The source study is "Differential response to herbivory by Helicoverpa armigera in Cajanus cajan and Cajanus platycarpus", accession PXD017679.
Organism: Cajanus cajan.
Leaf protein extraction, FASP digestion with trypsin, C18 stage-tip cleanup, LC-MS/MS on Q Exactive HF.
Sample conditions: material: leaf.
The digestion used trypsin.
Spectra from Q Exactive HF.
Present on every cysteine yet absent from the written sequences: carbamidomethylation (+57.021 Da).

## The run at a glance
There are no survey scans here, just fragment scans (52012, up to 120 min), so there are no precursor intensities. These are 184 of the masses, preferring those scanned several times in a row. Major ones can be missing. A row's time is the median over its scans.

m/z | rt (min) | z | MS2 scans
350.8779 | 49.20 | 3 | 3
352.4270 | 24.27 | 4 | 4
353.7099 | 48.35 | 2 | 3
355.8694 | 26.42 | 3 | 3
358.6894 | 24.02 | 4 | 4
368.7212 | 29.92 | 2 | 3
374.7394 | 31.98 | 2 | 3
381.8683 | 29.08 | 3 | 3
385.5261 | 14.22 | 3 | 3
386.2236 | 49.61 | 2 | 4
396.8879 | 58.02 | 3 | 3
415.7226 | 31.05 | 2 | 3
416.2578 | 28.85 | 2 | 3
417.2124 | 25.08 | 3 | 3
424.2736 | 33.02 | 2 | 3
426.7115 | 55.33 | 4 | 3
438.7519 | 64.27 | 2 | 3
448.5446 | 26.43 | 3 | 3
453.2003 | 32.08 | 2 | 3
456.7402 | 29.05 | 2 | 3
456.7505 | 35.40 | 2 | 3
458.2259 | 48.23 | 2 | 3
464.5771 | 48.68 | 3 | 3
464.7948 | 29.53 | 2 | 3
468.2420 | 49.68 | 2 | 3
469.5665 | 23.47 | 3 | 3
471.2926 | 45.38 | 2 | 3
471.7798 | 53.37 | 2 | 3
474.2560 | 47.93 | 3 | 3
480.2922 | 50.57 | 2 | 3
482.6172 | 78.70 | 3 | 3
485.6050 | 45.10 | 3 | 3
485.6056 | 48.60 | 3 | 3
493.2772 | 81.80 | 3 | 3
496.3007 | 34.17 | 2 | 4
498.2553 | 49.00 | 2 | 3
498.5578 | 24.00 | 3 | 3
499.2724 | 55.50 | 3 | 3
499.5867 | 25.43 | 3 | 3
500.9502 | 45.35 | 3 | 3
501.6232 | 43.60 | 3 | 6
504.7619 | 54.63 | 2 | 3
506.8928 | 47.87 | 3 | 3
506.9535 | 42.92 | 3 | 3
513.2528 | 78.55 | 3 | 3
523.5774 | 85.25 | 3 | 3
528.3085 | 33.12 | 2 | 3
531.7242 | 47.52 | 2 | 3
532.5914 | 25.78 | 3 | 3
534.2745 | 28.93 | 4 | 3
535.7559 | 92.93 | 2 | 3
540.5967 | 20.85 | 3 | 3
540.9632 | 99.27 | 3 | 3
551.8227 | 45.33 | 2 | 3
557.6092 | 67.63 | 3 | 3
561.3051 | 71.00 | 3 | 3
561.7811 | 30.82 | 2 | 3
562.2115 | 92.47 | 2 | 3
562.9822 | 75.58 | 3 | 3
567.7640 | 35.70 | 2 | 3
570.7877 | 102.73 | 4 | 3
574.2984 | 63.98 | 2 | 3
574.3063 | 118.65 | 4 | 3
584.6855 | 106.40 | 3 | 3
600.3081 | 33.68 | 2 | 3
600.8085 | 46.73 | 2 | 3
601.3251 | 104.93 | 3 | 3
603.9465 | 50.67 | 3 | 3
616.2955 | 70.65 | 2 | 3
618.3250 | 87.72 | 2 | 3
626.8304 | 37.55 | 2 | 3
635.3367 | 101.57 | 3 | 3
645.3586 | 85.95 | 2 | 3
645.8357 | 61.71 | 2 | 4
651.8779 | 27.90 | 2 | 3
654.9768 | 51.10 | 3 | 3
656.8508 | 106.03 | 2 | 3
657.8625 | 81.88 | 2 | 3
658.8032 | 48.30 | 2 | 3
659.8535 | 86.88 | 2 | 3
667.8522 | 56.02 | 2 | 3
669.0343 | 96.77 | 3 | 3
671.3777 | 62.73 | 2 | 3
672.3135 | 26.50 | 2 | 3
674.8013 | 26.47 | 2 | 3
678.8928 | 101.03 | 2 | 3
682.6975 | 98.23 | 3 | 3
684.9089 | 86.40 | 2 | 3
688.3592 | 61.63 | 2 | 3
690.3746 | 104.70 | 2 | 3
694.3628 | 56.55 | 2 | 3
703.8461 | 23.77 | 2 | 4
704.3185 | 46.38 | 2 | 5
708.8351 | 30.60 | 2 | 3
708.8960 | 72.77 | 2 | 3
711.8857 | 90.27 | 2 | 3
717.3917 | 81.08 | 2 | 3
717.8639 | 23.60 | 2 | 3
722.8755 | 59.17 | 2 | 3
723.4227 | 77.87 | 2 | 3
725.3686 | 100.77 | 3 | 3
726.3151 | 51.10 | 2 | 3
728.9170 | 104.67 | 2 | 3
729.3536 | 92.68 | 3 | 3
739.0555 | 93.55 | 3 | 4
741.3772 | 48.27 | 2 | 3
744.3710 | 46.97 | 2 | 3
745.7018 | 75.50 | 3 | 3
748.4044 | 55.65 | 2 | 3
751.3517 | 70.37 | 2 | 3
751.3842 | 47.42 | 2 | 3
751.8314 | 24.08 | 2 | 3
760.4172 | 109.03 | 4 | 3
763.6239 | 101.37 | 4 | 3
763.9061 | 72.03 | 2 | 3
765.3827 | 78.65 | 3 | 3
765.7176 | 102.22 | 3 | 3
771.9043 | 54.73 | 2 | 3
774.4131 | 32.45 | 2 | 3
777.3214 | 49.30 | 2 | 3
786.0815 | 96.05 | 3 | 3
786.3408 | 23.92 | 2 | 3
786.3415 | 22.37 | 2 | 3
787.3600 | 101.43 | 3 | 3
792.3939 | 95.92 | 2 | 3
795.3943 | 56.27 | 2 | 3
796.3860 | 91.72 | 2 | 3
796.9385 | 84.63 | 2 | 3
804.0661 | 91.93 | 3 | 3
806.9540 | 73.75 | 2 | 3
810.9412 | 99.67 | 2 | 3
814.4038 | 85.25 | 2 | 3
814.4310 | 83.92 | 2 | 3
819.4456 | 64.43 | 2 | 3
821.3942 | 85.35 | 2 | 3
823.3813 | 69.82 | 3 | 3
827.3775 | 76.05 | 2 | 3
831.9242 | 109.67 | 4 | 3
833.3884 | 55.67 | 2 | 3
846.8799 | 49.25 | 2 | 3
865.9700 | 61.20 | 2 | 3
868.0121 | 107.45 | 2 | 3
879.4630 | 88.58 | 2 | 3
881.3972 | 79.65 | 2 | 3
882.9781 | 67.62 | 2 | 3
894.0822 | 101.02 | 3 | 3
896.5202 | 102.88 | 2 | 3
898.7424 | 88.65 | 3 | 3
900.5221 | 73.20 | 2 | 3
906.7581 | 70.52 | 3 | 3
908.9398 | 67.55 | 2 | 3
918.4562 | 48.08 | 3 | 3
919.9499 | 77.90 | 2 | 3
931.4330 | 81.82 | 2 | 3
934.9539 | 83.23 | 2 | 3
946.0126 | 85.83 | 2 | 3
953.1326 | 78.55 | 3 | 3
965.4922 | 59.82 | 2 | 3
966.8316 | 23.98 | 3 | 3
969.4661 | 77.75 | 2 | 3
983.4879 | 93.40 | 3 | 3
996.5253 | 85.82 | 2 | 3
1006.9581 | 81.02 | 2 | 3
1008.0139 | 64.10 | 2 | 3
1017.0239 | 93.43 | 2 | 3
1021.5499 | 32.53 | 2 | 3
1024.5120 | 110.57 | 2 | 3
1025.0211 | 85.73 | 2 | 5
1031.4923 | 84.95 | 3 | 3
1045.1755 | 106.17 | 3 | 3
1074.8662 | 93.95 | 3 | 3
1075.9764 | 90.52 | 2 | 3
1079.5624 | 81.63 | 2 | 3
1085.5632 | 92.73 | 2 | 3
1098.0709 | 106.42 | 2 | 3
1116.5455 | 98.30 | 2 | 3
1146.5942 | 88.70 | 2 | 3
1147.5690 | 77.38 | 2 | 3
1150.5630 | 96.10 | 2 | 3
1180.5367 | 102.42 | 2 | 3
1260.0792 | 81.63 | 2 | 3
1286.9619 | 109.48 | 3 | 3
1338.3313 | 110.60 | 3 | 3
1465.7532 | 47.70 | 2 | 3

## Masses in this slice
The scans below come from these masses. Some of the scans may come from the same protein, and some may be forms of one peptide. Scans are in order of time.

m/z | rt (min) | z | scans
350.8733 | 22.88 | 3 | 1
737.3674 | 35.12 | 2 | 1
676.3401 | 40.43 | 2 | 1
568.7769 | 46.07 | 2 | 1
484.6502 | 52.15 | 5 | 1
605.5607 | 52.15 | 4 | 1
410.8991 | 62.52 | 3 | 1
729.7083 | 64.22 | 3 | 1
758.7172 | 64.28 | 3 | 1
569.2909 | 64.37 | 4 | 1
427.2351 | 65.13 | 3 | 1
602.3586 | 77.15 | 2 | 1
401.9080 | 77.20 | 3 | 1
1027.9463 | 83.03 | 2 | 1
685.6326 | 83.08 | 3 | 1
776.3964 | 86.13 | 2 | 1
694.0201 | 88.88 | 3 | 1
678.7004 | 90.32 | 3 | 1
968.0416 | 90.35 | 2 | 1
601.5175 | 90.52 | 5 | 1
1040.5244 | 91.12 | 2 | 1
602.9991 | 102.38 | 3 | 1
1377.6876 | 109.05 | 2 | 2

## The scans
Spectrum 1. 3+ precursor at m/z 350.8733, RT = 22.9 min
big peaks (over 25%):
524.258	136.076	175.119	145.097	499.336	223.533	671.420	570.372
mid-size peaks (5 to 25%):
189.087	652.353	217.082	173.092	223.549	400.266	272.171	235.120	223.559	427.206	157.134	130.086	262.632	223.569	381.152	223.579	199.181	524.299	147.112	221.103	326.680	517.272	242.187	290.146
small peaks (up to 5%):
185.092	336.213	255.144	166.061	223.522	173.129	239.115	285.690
Matches:
1) TALLKPHDR (prob. 99%)
Peak annotations: {"145.097": "a2", "173.092": "b2", "175.119": "y1", "262.632": "y4++", "290.146": "y2", "326.680": "y5++", "427.206": "y3", "524.258": "y4", "652.353": "y5"}

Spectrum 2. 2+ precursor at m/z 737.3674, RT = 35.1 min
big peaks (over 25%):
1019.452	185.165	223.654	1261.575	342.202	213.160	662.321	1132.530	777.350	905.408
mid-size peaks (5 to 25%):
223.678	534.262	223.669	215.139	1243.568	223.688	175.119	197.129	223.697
Matches:
1) IVEINQDQGSTNR (prob. 99%)
Peak annotations: {"175.119": "y1", "185.165": "a2", "213.160": "b2", "342.202": "b3", "534.262": "y5", "662.321": "y6", "777.350": "y7", "905.408": "y8", "1019.452": "y9", "1132.530": "y10", "1243.568": "y11-H2O", "1261.575": "y11"}

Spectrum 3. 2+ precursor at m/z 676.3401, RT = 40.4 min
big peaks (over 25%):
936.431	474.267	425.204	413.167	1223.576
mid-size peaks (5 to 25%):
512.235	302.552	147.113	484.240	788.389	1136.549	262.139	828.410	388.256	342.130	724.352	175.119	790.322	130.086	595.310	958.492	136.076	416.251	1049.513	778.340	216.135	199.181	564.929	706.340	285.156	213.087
Matches:
1) KSSLPDEAVYDK (prob. 99%)
Peak annotations: {"130.086": "y1-NH3", "136.076": "imm Y", "147.113": "y1", "213.087": "int. PD", "216.135": "b2", "262.139": "y2", "285.156": "b3-H2O", "342.130": "int. PDE", "388.256": "a4", "413.167": "int. PDEA", "416.251": "b4", "425.204": "y3", "512.235": "int. PDEAV", "595.310": "y5", "706.340": "y6-H2O", "724.352": "y6", "828.410": "b8", "936.431": "y8", "1049.513": "y9", "1136.549": "y10", "1223.576": "y11"}

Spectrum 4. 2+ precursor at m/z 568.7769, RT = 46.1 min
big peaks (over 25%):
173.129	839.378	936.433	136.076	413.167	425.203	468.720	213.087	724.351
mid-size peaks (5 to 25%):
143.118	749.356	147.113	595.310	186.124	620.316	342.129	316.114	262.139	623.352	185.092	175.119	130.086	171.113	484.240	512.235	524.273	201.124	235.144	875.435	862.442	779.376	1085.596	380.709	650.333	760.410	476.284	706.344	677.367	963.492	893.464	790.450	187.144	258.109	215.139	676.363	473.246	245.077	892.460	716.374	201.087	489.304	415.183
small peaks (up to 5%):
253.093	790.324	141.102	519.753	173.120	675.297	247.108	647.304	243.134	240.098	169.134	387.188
Against scan 3, this peptide measures about 215.13 Da lighter. Shared peaks include scan 3's y1, y2, y3, y5, y6 and y8. Shifted by that mass: scan 3's b4 to 201.124 (b2 here).
Matches:
1) SLPDEAVYDK (prob. 99%)
Peak annotations: {"130.086": "y1-NH3", "136.076": "imm Y", "143.118": "int. AV-CO", "147.113": "y1", "171.113": "int. AV", "173.129": "a2", "185.092": "int. PD-CO", "201.087": "int. EA", "201.124": "b2", "213.087": "int. PD", "245.077": "int. DE", "262.139": "y2", "316.114": "int. DEA", "342.129": "int. PDE", "413.167": "int. PDEA", "415.183": "int. DEAV", "425.203": "y3", "468.720": "y8++", "512.235": "int. PDEAV", "524.273": "y4", "595.310": "y5", "675.297": "int. PDEAVY", "706.344": "y6-H2O", "724.351": "y6", "839.378": "y7", "936.433": "y8"}

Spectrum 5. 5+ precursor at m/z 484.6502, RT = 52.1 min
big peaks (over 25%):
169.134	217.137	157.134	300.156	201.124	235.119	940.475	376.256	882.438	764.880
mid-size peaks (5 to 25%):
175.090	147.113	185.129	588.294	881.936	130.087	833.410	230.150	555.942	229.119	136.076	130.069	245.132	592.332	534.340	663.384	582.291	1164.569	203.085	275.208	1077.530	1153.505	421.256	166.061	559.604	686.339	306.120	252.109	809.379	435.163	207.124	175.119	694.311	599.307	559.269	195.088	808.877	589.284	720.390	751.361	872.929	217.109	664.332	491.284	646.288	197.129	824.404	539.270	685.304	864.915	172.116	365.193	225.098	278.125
Matches:
1) IMALDLPHGGHLSHGYQTDTKK (prob. 99%)
Peak annotations: {"130.087": "y1-NH3", "136.076": "imm Y", "147.113": "y1", "217.137": "a2", "245.132": "b2", "252.109": "int. HGG", "275.208": "y2", "300.156": "int. ALD", "365.193": "int. GGHL", "376.256": "y3", "491.284": "y4", "539.270": "y9++", "555.942": "y15+++", "588.294": "y16+++", "592.332": "y5", "599.307": "int. PHGGHL", "664.332": "y18+++", "720.390": "y6", "764.880": "y14++", "824.404": "y15-H2O++", "833.410": "y15++", "872.929": "y16-H2O++", "881.936": "y16++", "882.438": "y16++ 13C", "940.475": "y8", "1077.530": "y9", "1164.569": "y10"}

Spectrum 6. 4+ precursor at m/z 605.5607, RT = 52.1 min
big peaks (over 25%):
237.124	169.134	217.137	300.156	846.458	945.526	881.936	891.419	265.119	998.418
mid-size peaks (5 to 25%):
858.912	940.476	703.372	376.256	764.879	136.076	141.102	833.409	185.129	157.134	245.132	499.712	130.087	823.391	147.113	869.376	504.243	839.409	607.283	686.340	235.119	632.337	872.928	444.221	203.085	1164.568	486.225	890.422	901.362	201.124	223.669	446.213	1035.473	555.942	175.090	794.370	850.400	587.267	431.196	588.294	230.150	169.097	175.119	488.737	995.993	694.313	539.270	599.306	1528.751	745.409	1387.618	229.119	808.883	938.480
The same neutral mass as scan 5, at another charge and at about the same time. The peaks in common include scan 5's y8, y9++, y10, y14++, y15++, y15+++, y16++ and y16+++.
Matches:
1) IMALDLPHGGHLSHGYQTDTKK (prob. 99%)
Peak annotations: {"130.087": "y1-NH3", "136.076": "imm Y", "147.113": "y1", "217.137": "a2", "245.132": "b2", "300.156": "int. ALD", "376.256": "y3", "431.196": "int. MALD", "486.225": "int. PHGGH", "539.270": "y9++", "555.942": "y15+++", "588.294": "y16+++", "599.306": "int. PHGGHL", "764.879": "y14++", "833.409": "y15++", "872.928": "y16-H2O++", "881.936": "y16++", "938.480": "y17++", "940.476": "y8", "995.993": "y18++", "1164.568": "y10", "1528.751": "y14"}

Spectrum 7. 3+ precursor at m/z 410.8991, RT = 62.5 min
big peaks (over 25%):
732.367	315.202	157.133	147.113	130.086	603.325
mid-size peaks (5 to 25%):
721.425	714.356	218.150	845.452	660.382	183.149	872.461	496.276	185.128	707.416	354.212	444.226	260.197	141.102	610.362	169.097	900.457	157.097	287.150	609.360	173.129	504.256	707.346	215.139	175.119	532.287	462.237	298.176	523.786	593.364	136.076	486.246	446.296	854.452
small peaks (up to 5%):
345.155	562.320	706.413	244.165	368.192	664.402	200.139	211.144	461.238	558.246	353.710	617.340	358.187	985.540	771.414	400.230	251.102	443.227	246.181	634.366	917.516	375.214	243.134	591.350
Matches:
1) ALEAFRLDPAK (prob. 99%)
Peak annotations: {"130.086": "y1-NH3", "147.113": "y1", "157.133": "a2", "185.128": "b2", "200.139": "y2-H2O", "218.150": "y2", "298.176": "y3-NH3", "315.202": "y3", "375.214": "int. AFR", "461.238": "int. LEAF", "504.256": "int. EAFR", "523.786": "y9++", "532.287": "int. FRLD", "917.516": "y8"}

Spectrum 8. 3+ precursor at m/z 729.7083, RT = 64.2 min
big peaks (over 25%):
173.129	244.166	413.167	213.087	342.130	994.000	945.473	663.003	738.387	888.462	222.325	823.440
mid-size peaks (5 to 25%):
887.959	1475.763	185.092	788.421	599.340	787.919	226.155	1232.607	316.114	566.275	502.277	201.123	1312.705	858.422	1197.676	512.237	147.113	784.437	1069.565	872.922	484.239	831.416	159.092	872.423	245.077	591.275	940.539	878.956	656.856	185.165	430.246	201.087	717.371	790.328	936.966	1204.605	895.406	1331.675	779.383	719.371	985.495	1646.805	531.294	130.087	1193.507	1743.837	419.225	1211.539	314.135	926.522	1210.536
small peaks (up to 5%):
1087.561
Relative to scan 4, the neutral mass is about 1050.56 Da heavier. The peaks in common include scan 4's b2 and y1. Shifted by that mass, divided by the ion's charge: scan 4's y2 to 1312.705 (y11 here), y3 to 1475.763 (y12 here), y8++ to 994.000 (y17++ here).
Matches:
1) SLPDEAVYDKERPGVTWPK (prob. 99%)
Peak annotations: {"130.087": "y1-NH3", "147.113": "y1", "159.092": "imm W", "173.129": "a2", "185.092": "int. PD-CO", "201.087": "int. EA", "201.123": "b2", "213.087": "int. PD", "226.155": "y2-H2O", "244.166": "y2", "245.077": "int. DE", "316.114": "int. DEA", "342.130": "int. PDE", "413.167": "int. PDEA", "430.246": "y3", "512.237": "int. PDEAV", "531.294": "y4", "599.340": "y10++", "656.856": "y11++", "663.003": "y17+++", "738.387": "y12++", "779.383": "b14++", "784.437": "y7", "787.919": "y13++", "788.421": "y13++ 13C", "823.440": "y14++", "878.956": "y15-H2O++", "887.959": "y15++", "888.462": "y15++ 13C", "936.966": "y16-NH3++", "940.539": "y8", "945.473": "y16++", "985.495": "y17-NH3++", "994.000": "y17++", "1197.676": "y10", "1312.705": "y11", "1475.763": "y12"}

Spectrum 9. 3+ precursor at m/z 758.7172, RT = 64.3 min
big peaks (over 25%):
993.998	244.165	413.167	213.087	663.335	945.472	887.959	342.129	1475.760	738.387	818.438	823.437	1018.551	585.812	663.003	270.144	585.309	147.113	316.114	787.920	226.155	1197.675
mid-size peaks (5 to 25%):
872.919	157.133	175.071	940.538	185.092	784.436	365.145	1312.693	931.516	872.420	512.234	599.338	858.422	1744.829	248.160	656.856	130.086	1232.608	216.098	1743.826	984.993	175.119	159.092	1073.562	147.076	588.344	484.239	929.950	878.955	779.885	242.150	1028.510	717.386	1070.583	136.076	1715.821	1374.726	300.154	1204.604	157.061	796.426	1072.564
Compared with scan 8, this peptide measures about 87.03 Da heavier. Shared peaks include that scan's y12, y12++, y13++, y14++, y15++, y16++, y17++ and y17+++.
Matches:
1) SSLPDEAVYDKERPGVTWPK (prob. 99%)
Peak annotations: {"130.086": "y1-NH3", "136.076": "imm Y", "147.076": "a2", "147.113": "y1", "157.061": "b2-H2O", "159.092": "imm W", "175.071": "b2", "185.092": "int. PD-CO", "213.087": "int. PD", "226.155": "y2-H2O", "244.165": "y2", "270.144": "b3-H2O", "300.154": "int. EAV", "316.114": "int. DEA", "342.129": "int. PDE", "413.167": "int. PDEA", "512.234": "int. PDEAV", "599.338": "y10++", "656.856": "y11++", "663.003": "y17+++", "663.335": "y17+++ 13C", "738.387": "y12++", "784.436": "y7", "787.920": "y13++", "823.437": "y14++", "878.955": "y15-H2O++", "887.959": "y15++", "940.538": "y8", "945.472": "y16++", "984.993": "y17-H2O++", "993.998": "y17++", "1197.675": "y10", "1312.693": "y11", "1475.760": "y12"}

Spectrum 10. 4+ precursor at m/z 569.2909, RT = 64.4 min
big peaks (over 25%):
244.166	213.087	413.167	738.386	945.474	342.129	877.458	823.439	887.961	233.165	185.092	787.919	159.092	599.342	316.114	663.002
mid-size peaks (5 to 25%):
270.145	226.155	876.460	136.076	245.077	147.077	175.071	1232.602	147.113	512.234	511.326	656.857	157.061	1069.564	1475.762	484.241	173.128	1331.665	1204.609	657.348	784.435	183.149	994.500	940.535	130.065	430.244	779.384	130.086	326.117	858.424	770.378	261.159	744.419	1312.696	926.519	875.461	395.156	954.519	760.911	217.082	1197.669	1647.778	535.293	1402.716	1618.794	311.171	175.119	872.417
Same neutral mass as scan 9, at another charge and at about the same time. Recurring here: scan 9's y11++, y12, y12++, y13++, y14++, y15++, y16++ and y17+++.
Matches:
1) SSLPDEAVYDKERPGVTWPK (prob. 99%)
Peak annotations: {"130.086": "y1-NH3", "136.076": "imm Y", "147.077": "a2", "147.113": "y1", "157.061": "b2-H2O", "159.092": "imm W", "175.071": "b2", "185.092": "int. PD-CO", "213.087": "int. PD", "217.082": "int. DE-CO", "226.155": "y2-H2O", "244.166": "y2", "245.077": "int. DE", "270.145": "b3-H2O", "316.114": "int. DEA", "342.129": "int. PDE", "413.167": "int. PDEA", "430.244": "y3", "512.234": "int. PDEAV", "535.293": "y9++", "599.342": "y10++", "656.857": "y11++", "663.002": "y17+++", "738.386": "y12++", "784.435": "y7", "787.919": "y13++", "823.439": "y14++", "887.961": "y15++", "940.535": "y8", "945.474": "y16++", "1197.669": "y10", "1312.696": "y11", "1475.762": "y12"}

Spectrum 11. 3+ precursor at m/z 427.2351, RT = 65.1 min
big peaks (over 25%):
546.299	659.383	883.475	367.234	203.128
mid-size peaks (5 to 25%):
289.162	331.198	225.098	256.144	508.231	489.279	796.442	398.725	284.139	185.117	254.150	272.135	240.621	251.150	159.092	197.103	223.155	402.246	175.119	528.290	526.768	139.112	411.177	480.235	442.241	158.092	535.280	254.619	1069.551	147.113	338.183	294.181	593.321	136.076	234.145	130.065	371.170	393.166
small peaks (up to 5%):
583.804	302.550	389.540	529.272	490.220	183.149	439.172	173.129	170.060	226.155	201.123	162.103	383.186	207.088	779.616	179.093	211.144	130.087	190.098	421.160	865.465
Matches:
1) IPWSHLGSIGGR (prob. 99%)
Peak annotations: {"158.092": "y1-NH3", "159.092": "imm W", "173.129": "int. SI-CO", "175.119": "y1", "183.149": "a2", "197.103": "int. SH-CO", "201.123": "int. SI", "207.088": "int. SH-H2O", "211.144": "b2", "223.155": "int. HL-CO", "225.098": "int. SH", "251.150": "int. HL", "256.144": "int. PW-CO", "272.135": "y3-NH3", "284.139": "int. PW", "289.162": "y3", "338.183": "int. SHL", "371.170": "int. PWS", "389.540": "y11+++", "393.166": "int. WSH-H2O", "398.725": "y8++", "402.246": "y4", "411.177": "int. WSH", "442.241": "y9++", "489.279": "y5", "508.231": "int. PWSH", "526.768": "y10-NH3++", "528.290": "y6-H2O", "529.272": "y6-NH3", "535.280": "y10++", "546.299": "y6", "583.804": "y11++", "659.383": "y7", "796.442": "y8", "865.465": "y9-H2O", "883.475": "y9", "1069.551": "y10"}

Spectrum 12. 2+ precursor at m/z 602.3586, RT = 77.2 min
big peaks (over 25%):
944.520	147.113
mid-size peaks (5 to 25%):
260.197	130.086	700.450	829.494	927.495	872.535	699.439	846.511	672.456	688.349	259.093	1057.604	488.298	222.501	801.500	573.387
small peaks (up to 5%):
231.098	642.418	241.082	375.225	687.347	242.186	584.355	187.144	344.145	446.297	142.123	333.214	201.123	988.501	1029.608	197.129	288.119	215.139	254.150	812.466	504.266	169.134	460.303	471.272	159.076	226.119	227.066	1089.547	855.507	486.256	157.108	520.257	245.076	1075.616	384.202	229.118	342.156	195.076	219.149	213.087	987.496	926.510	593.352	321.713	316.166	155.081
Matches:
1) RFALLVEDLK (prob. 98%)
Peak annotations: {"130.086": "y1-NH3", "147.113": "y1", "201.123": "int. VE-CO", "227.066": "int. ED-H2O", "229.118": "int. VE", "242.186": "y2-H2O", "245.076": "int. ED", "260.197": "y2", "344.145": "int. VED", "375.225": "y3", "460.303": "a4", "471.272": "b4-NH3", "486.256": "y4-H2O", "488.298": "b4", "504.266": "y4", "584.355": "b5-NH3", "593.352": "precursor-H2O++", "672.456": "a6", "700.450": "b6", "801.500": "a7", "812.466": "b7-NH3", "829.494": "b7", "926.510": "b8-H2O", "927.495": "b8-NH3", "944.520": "b8", "1029.608": "a9", "1057.604": "b9"}

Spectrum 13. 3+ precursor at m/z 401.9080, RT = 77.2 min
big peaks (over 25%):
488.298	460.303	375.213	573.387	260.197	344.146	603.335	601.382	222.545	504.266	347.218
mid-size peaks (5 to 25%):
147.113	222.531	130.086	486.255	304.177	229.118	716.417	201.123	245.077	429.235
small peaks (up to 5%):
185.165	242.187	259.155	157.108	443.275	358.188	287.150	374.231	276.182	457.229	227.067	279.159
Same neutral mass as scan 12, in a different charge state and at about the same time. Shared peaks include that scan's b4, y1, y2 and y4.
Matches:
1) RFALLVEDLK (prob. 99%)
Peak annotations: {"130.086": "y1-NH3", "147.113": "y1", "201.123": "int. VE-CO", "227.067": "int. ED-H2O", "229.118": "int. VE", "242.187": "y2-H2O", "245.077": "int. ED", "260.197": "y2", "276.182": "a2", "287.150": "b2-NH3", "304.177": "b2", "344.146": "int. VED", "347.218": "a3", "358.188": "b3-NH3", "375.213": "b3", "457.229": "int. LVED", "460.303": "a4", "486.255": "y4-H2O", "488.298": "b4", "504.266": "y4", "573.387": "a5", "601.382": "b5", "603.335": "y5", "716.417": "y6"}

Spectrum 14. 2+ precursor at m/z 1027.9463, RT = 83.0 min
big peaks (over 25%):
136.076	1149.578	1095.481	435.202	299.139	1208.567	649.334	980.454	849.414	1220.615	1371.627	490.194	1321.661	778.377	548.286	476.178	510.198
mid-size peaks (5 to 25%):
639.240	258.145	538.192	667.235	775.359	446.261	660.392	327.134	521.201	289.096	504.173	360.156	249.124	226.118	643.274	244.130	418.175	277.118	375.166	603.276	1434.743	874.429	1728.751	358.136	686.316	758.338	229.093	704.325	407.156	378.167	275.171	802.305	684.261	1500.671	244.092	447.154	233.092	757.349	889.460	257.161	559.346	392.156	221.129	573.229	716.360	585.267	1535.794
Matches:
1) YYGGNEYIDMAETLCQK (prob. 99%)
Peak annotations: {"136.076": "imm Y", "229.093": "int. GGN", "244.092": "int. NE", "257.161": "y2-H2O", "258.145": "y2-NH3", "275.171": "y2", "289.096": "int. CQ", "299.139": "a2", "327.134": "b2", "358.136": "int. GGNE", "360.156": "int. IDM", "392.156": "int. YGGN", "407.156": "int. NEY", "418.175": "y3-NH3", "435.202": "y3", "447.154": "int. DMAE", "538.192": "b5-NH3", "548.286": "y4", "649.334": "y5", "667.235": "b6-NH3", "684.261": "b6", "686.316": "y11++", "778.377": "y6", "849.414": "y7", "980.454": "y8", "1095.481": "y9", "1208.567": "y10", "1371.627": "y11", "1500.671": "y12", "1728.751": "y15"}

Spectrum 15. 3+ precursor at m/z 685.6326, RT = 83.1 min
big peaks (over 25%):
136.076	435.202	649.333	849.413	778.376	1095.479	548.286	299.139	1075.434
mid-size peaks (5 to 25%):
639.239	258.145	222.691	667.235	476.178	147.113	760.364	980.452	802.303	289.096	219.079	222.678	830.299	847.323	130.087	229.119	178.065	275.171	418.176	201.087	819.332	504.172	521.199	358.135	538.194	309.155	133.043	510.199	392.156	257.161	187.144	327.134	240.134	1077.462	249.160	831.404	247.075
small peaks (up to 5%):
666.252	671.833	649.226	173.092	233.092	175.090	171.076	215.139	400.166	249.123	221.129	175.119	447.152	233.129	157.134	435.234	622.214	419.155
Same neutral mass as scan 14, at another charge and at about the same time. Shared peaks include scan 14's y2, y3, y4, y5, y6, y7, y8 and y9.
Matches:
1) YYGGNEYIDMAETLCQK (prob. 99%)
Peak annotations: {"130.087": "y1-NH3", "133.043": "imm C(cam)", "136.076": "imm Y", "147.113": "y1", "173.092": "int. AE-CO", "187.144": "int. TL-CO", "201.087": "int. AE", "215.139": "int. TL", "219.079": "int. DM-CO", "229.119": "int. ID", "247.075": "int. DM", "257.161": "y2-H2O", "258.145": "y2-NH3", "275.171": "y2", "289.096": "int. CQ", "299.139": "a2", "327.134": "b2", "358.135": "int. GGNE", "392.156": "int. YGGN", "418.176": "y3-NH3", "435.202": "y3", "447.152": "int. DMAE", "538.194": "b5-NH3", "548.286": "y4", "649.333": "y5", "666.252": "b6-H2O", "667.235": "b6-NH3", "760.364": "y6-H2O", "778.376": "y6", "819.332": "a7", "830.299": "b7-NH3", "831.404": "y7-H2O", "847.323": "b7", "849.413": "y7", "980.452": "y8", "1075.434": "b9", "1077.462": "y9-H2O", "1095.479": "y9"}

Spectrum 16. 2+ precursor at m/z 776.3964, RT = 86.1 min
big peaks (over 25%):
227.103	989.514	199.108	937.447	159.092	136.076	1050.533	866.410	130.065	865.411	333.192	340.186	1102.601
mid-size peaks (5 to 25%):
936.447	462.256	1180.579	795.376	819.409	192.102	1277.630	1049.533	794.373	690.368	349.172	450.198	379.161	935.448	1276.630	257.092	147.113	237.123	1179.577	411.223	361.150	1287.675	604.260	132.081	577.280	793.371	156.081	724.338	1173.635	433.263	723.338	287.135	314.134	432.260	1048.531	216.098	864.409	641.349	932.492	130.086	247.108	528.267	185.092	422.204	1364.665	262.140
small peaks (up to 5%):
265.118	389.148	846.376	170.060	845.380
Matches:
1) YTNALGLELDLSDK (prob. 99%)
Peak annotations: {"130.086": "y1-NH3", "136.076": "imm Y", "147.113": "y1", "237.123": "a2", "247.108": "b2-H2O", "262.140": "y2", "265.118": "b2", "287.135": "int. TNA", "349.172": "y3", "361.150": "b3-H2O", "379.161": "b3", "422.204": "a4", "450.198": "b4", "462.256": "y4", "577.280": "y5", "690.368": "y6", "819.409": "y7", "932.492": "y8", "989.514": "y9", "1102.601": "y10", "1173.635": "y11", "1287.675": "y12"}

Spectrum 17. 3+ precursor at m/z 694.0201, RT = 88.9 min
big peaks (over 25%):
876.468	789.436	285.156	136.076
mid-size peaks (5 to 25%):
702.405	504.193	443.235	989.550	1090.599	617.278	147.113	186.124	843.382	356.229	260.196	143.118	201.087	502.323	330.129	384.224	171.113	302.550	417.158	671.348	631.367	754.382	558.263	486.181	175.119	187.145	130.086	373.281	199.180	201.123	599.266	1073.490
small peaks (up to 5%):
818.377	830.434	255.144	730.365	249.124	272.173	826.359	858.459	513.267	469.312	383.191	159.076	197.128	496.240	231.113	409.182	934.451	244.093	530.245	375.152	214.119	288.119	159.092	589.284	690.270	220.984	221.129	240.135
Matches:
1) VANVESGGEFTISSAEEIIK (prob. 99%)
Peak annotations: {"130.086": "y1-NH3", "143.118": "a2", "147.113": "y1", "159.076": "int. SA", "171.113": "b2", "186.124": "int. NV-CO", "187.145": "y3++", "201.087": "int. AE", "201.123": "int. IS", "214.119": "int. NV", "221.129": "int. FT-CO", "231.113": "int. FT-H2O", "244.093": "int. GGE", "249.124": "int. FT", "260.196": "y2", "285.156": "b3", "288.119": "int. SAE", "330.129": "int. AEE", "356.229": "a4", "373.281": "y3", "375.152": "int. SSAE", "384.224": "b4", "417.158": "int. SAEE", "496.240": "b5-NH3", "502.323": "y4", "513.267": "b5", "631.367": "y5", "702.405": "y6", "789.436": "y7", "826.359": "b9-NH3", "843.382": "b9", "858.459": "y8-H2O", "876.468": "y8", "989.550": "y9", "1073.490": "b11-H2O", "1090.599": "y10"}

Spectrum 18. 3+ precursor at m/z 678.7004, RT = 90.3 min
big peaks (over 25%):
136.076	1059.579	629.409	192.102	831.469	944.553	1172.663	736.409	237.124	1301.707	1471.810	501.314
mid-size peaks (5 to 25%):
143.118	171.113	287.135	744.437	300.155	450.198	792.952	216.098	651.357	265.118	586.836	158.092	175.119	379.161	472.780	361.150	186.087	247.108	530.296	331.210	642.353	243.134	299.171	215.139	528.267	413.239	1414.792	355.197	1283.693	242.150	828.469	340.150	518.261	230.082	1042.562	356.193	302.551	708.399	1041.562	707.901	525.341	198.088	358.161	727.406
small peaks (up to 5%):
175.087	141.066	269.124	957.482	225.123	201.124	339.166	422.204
Against scan 16, the neutral mass is about 482.30 Da heavier. The peaks in common include scan 16's b2, b3 and b4. Moved by the same mass: that scan's y1 to 629.409 (y6 here), y2 to 744.437 (y7 here), y3 to 831.469 (y8 here), y4 to 944.553 (y9 here), y5 to 1059.579 (y10 here).
Matches:
1) YTNALGLELDLSDKGLGVR (prob. 99%)
Peak annotations: {"136.076": "imm Y", "143.118": "int. LG-CO", "158.092": "y1-NH3", "171.113": "int. LG", "175.119": "y1", "186.087": "int. NA", "198.088": "int. TN-H2O", "201.124": "int. LS", "215.139": "int. LE-CO", "216.098": "int. TN", "225.123": "int. LE-H2O", "237.124": "a2", "242.150": "int. ALG", "243.134": "int. LE", "247.108": "b2-H2O", "265.118": "b2", "269.124": "int. TNA-H2O", "287.135": "int. TNA", "299.171": "int. NAL", "300.155": "int. GLE", "331.210": "y3", "340.150": "int. ELD-H2O", "356.193": "int. NALG", "358.161": "int. ELD", "361.150": "b3-H2O", "379.161": "b3", "413.239": "int. LGLE", "422.204": "a4", "450.198": "b4", "472.780": "y9++", "501.314": "y5", "530.296": "y10++", "586.836": "y11++", "629.409": "y6", "642.353": "y12-H2O++", "651.357": "y12++", "707.901": "y13++", "708.399": "y13++ 13C", "727.406": "y7-NH3", "736.409": "y14++", "744.437": "y7", "792.952": "y15++", "828.469": "y16++", "831.469": "y8", "944.553": "y9", "1041.562": "y10-H2O", "1042.562": "y10-NH3", "1059.579": "y10", "1172.663": "y11", "1283.693": "y12-H2O", "1301.707": "y12", "1414.792": "y13", "1471.810": "y14"}

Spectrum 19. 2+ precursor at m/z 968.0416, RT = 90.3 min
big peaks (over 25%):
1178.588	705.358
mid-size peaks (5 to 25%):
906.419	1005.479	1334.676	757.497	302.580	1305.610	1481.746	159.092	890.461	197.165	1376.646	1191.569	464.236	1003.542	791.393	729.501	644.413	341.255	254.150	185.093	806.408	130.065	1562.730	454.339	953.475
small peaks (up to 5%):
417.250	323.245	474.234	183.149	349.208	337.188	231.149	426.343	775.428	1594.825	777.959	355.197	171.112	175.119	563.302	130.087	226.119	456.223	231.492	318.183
Matches:
1) KVIIFGVPGAFTPTCSLK (prob. 90%)
Peak annotations: {"130.087": "y1-NH3", "226.119": "int. PGA", "254.150": "int. GVP", "318.183": "int. IFG", "323.245": "b3-H2O", "341.255": "b3", "417.250": "int. IFGV", "426.343": "a4", "454.339": "b4", "474.234": "int. PGAFT", "705.358": "y6", "729.501": "a7", "757.497": "b7", "806.408": "y7", "953.475": "y8", "1178.588": "y11", "1334.676": "y13", "1481.746": "y14", "1594.825": "y15"}

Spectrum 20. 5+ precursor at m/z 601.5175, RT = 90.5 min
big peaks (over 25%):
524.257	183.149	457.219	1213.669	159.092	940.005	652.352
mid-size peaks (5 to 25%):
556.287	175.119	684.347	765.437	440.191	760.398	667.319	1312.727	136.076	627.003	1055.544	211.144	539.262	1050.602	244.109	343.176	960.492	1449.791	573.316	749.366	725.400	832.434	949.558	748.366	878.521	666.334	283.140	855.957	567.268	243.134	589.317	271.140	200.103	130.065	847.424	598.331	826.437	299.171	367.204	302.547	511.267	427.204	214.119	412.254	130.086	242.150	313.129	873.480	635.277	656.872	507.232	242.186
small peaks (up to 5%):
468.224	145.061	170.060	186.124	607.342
Compared with scan 1, the neutral mass is about 1952.95 Da heavier. Shared peaks include scan 1's y1, y3, y4 and y5.
Matches:
1) WGVNVQPLSGSPANFHVYTALLKPHDR (prob. 99%)
Peak annotations: {"136.076": "imm Y", "145.061": "int. SG", "159.092": "imm W", "175.119": "y1", "183.149": "int. PL-CO", "186.124": "int. VN-CO", "211.144": "int. PL", "214.119": "int. VN", "242.186": "int. LK", "244.109": "b2", "271.140": "int. GVN", "283.140": "int. PAN", "343.176": "b3", "427.204": "y3", "440.191": "b4-NH3", "457.219": "b4", "507.232": "y4-NH3", "524.257": "y4", "539.262": "b5-NH3", "556.287": "b5", "567.268": "int. PANFH", "598.331": "y10-H2O++", "607.342": "y10++", "627.003": "y16+++", "652.352": "y5", "656.872": "y11++", "666.334": "b6-H2O", "667.319": "b6-NH3", "684.347": "b6", "725.400": "y12++", "765.437": "y6", "855.957": "y14++", "878.521": "y7", "940.005": "y16++", "949.558": "y8", "1050.602": "y9", "1055.544": "y19++", "1213.669": "y10", "1312.727": "y11", "1449.791": "y12"}

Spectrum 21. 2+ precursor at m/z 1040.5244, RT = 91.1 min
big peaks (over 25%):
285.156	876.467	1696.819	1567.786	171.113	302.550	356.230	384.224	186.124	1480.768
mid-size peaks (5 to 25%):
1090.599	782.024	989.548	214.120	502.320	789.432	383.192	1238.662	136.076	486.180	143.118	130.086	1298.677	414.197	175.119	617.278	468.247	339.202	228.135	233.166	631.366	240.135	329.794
Same neutral mass as scan 17, in a different charge state, but 2 min later. The peaks in common include scan 17's b3, b4, y4, y5, y7, y8, y9 and y10.
Matches:
1) VANVESGGEFTISSAEEIIK (prob. 99%)
Peak annotations: {"130.086": "y1-NH3", "143.118": "a2", "171.113": "b2", "186.124": "int. NV-CO", "214.120": "int. NV", "285.156": "b3", "356.230": "a4", "384.224": "b4", "414.197": "int. ANVE", "502.320": "y4", "631.366": "y5", "789.432": "y7", "876.467": "y8", "989.548": "y9", "1090.599": "y10", "1567.786": "y15", "1696.819": "y16"}

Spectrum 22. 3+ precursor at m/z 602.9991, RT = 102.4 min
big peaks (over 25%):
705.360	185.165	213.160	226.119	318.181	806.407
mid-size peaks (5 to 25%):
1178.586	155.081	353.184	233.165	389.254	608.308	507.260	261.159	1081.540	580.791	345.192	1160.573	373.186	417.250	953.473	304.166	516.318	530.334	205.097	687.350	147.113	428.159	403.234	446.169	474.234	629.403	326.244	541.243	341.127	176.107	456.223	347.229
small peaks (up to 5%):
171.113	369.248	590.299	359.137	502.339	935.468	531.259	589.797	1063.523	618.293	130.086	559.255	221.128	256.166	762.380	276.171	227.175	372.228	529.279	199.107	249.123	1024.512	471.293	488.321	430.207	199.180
Against scan 19, this peptide measures about 128.09 Da lighter. Shared peaks include scan 19's y6, y7, y8 and y11. Moved by the same mass: that scan's b3 to 213.160 (b2 here), b4 to 326.244 (b3 here), b7 to 629.403 (b6 here).
Matches:
1) VIIFGVPGAFTPTCSLK (prob. 99%)
Peak annotations: {"130.086": "y1-NH3", "147.113": "y1", "155.081": "int. PG", "171.113": "int. TP-CO", "185.165": "a2", "199.107": "int. TP", "199.180": "int. II-CO", "205.097": "int. FG", "213.160": "b2", "221.128": "int. FT-CO", "226.119": "int. PGA", "227.175": "int. II", "233.165": "int. IF-CO", "249.123": "int. FT", "261.159": "int. IF", "304.166": "int. FGV", "318.181": "int. IFG", "326.244": "b3", "341.127": "int. PTC-H2O", "347.229": "y3", "353.184": "y6++", "359.137": "int. PTC", "373.186": "int. PGAF", "417.250": "int. IFGV", "446.169": "int. PTCS", "474.234": "int. PGAFT", "502.339": "a5", "507.260": "y4", "530.334": "b5", "559.255": "int. PTCSL", "580.791": "y11-H2O++", "589.797": "y11++", "590.299": "y5-H2O", "608.308": "y5", "629.403": "b6", "687.350": "y6-H2O", "705.360": "y6", "806.407": "y7", "935.468": "y8-H2O", "953.473": "y8", "1024.512": "y9", "1063.523": "y10-H2O", "1081.540": "y10", "1160.573": "y11-H2O", "1178.586": "y11"}

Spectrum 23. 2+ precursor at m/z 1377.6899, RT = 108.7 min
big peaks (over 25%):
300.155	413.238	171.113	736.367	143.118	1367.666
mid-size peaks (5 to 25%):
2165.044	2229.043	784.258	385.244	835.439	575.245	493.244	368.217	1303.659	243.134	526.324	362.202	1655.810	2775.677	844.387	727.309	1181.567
Matches:
1) GLELIPSENFTSVSVM[+15.9949]QAVGSVMTNK (prob. 90%)
Peak annotations: {"143.118": "a2", "171.113": "b2", "243.134": "int. LE", "300.155": "b3", "362.202": "y3", "385.244": "a4", "413.238": "b4", "493.244": "y4", "526.324": "b5", "575.245": "int. PSENF", "736.367": "y7", "835.439": "y8", "1181.567": "y11", "1303.659": "y13-CH4SO", "1367.666": "y13", "2165.044": "y21-CH4SO", "2229.043": "y21"}

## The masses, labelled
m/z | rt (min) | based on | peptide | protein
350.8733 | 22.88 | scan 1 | TALLKPHDR | Serine hydroxymethyltransferase (A0A151RHY4)
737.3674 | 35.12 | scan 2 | IVEINQDQGSTNR | Cysteine-rich receptor-like protein kinase 25 (A0A151R5T6)
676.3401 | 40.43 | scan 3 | KSSLPDEAVYDK | Serine hydroxymethyltransferase (A0A151RHY4)
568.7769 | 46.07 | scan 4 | SLPDEAVYDK | Serine hydroxymethyltransferase (A0A151RHY4)
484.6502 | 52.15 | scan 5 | IMALDLPHGGHLSHGYQTDTKK | Serine hydroxymethyltransferase (A0A151RHY4)
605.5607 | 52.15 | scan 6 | IMALDLPHGGHLSHGYQTDTKK | Serine hydroxymethyltransferase (A0A151RHY4)
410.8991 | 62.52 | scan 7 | ALEAFRLDPAK | Serine hydroxymethyltransferase (A0A151RHY4)
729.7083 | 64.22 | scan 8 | SLPDEAVYDKERPGVTWPK | Serine hydroxymethyltransferase (A0A151RHY4)
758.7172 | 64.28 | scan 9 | SSLPDEAVYDKERPGVTWPK | Serine hydroxymethyltransferase (A0A151RHY4)
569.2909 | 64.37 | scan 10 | SSLPDEAVYDKERPGVTWPK | Serine hydroxymethyltransferase (A0A151RHY4)
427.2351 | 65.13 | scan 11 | IPWSHLGSIGGR | Cysteine-rich receptor-like protein kinase 25 (A0A151R5T6)
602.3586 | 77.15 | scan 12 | RFALLVEDLK | Glutaredoxin-dependent peroxiredoxin (A0A151TIT0)
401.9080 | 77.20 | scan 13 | RFALLVEDLK | Glutaredoxin-dependent peroxiredoxin (A0A151TIT0)
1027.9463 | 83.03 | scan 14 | YYGGNEYIDMAETLCQK | Serine hydroxymethyltransferase (A0A151RHY4)
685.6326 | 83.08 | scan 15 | YYGGNEYIDMAETLCQK | Serine hydroxymethyltransferase (A0A151RHY4)
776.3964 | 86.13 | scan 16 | YTNALGLELDLSDK | Glutaredoxin-dependent peroxiredoxin (A0A151TIT0)
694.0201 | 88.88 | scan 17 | VANVESGGEFTISSAEEIIK | Glutaredoxin-dependent peroxiredoxin (A0A151TIT0)
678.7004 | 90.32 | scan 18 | YTNALGLELDLSDKGLGVR | Glutaredoxin-dependent peroxiredoxin (A0A151TIT0)
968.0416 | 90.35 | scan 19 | KVIIFGVPGAFTPTCSLK | Glutaredoxin-dependent peroxiredoxin (A0A151TIT0)
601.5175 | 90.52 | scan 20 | WGVNVQPLSGSPANFHVYTALLKPHDR | Serine hydroxymethyltransferase (A0A151RHY4)
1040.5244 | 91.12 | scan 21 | VANVESGGEFTISSAEEIIK | Glutaredoxin-dependent peroxiredoxin (A0A151TIT0)
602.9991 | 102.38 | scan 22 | VIIFGVPGAFTPTCSLK | Glutaredoxin-dependent peroxiredoxin (A0A151TIT0)
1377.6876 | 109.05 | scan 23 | GLELIPSENFTSVSVM[+15.9949]QAVGSVMTNK | Serine hydroxymethyltransferase (A0A151RHY4)

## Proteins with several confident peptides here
- Scans 1, 3, 4, 5, 6, 7, 8, 9, 10, 14, 15, 20 and 23: 10 peptides of Serine hydroxymethyltransferase (KK1_036495, A0A151RHY4). These scans cover residues 30-50, 77-102, 112-128 and 130-189 of its 518 residues.
- Scans 2 and 11: 2 peptides of Cysteine-rich receptor-like protein kinase 25 (KK1_041035, A0A151R5T6). These scans cover residues 301-312 and 559-571 of its 647 residues.
- Scans 12, 13, 16, 17, 18, 19, 21 and 22: 6 peptides of Glutaredoxin-dependent peroxiredoxin (KK1_013272, A0A151TIT0). These scans cover residues 37-54, 108-126, 129-138 and 141-160 of its 162 residues.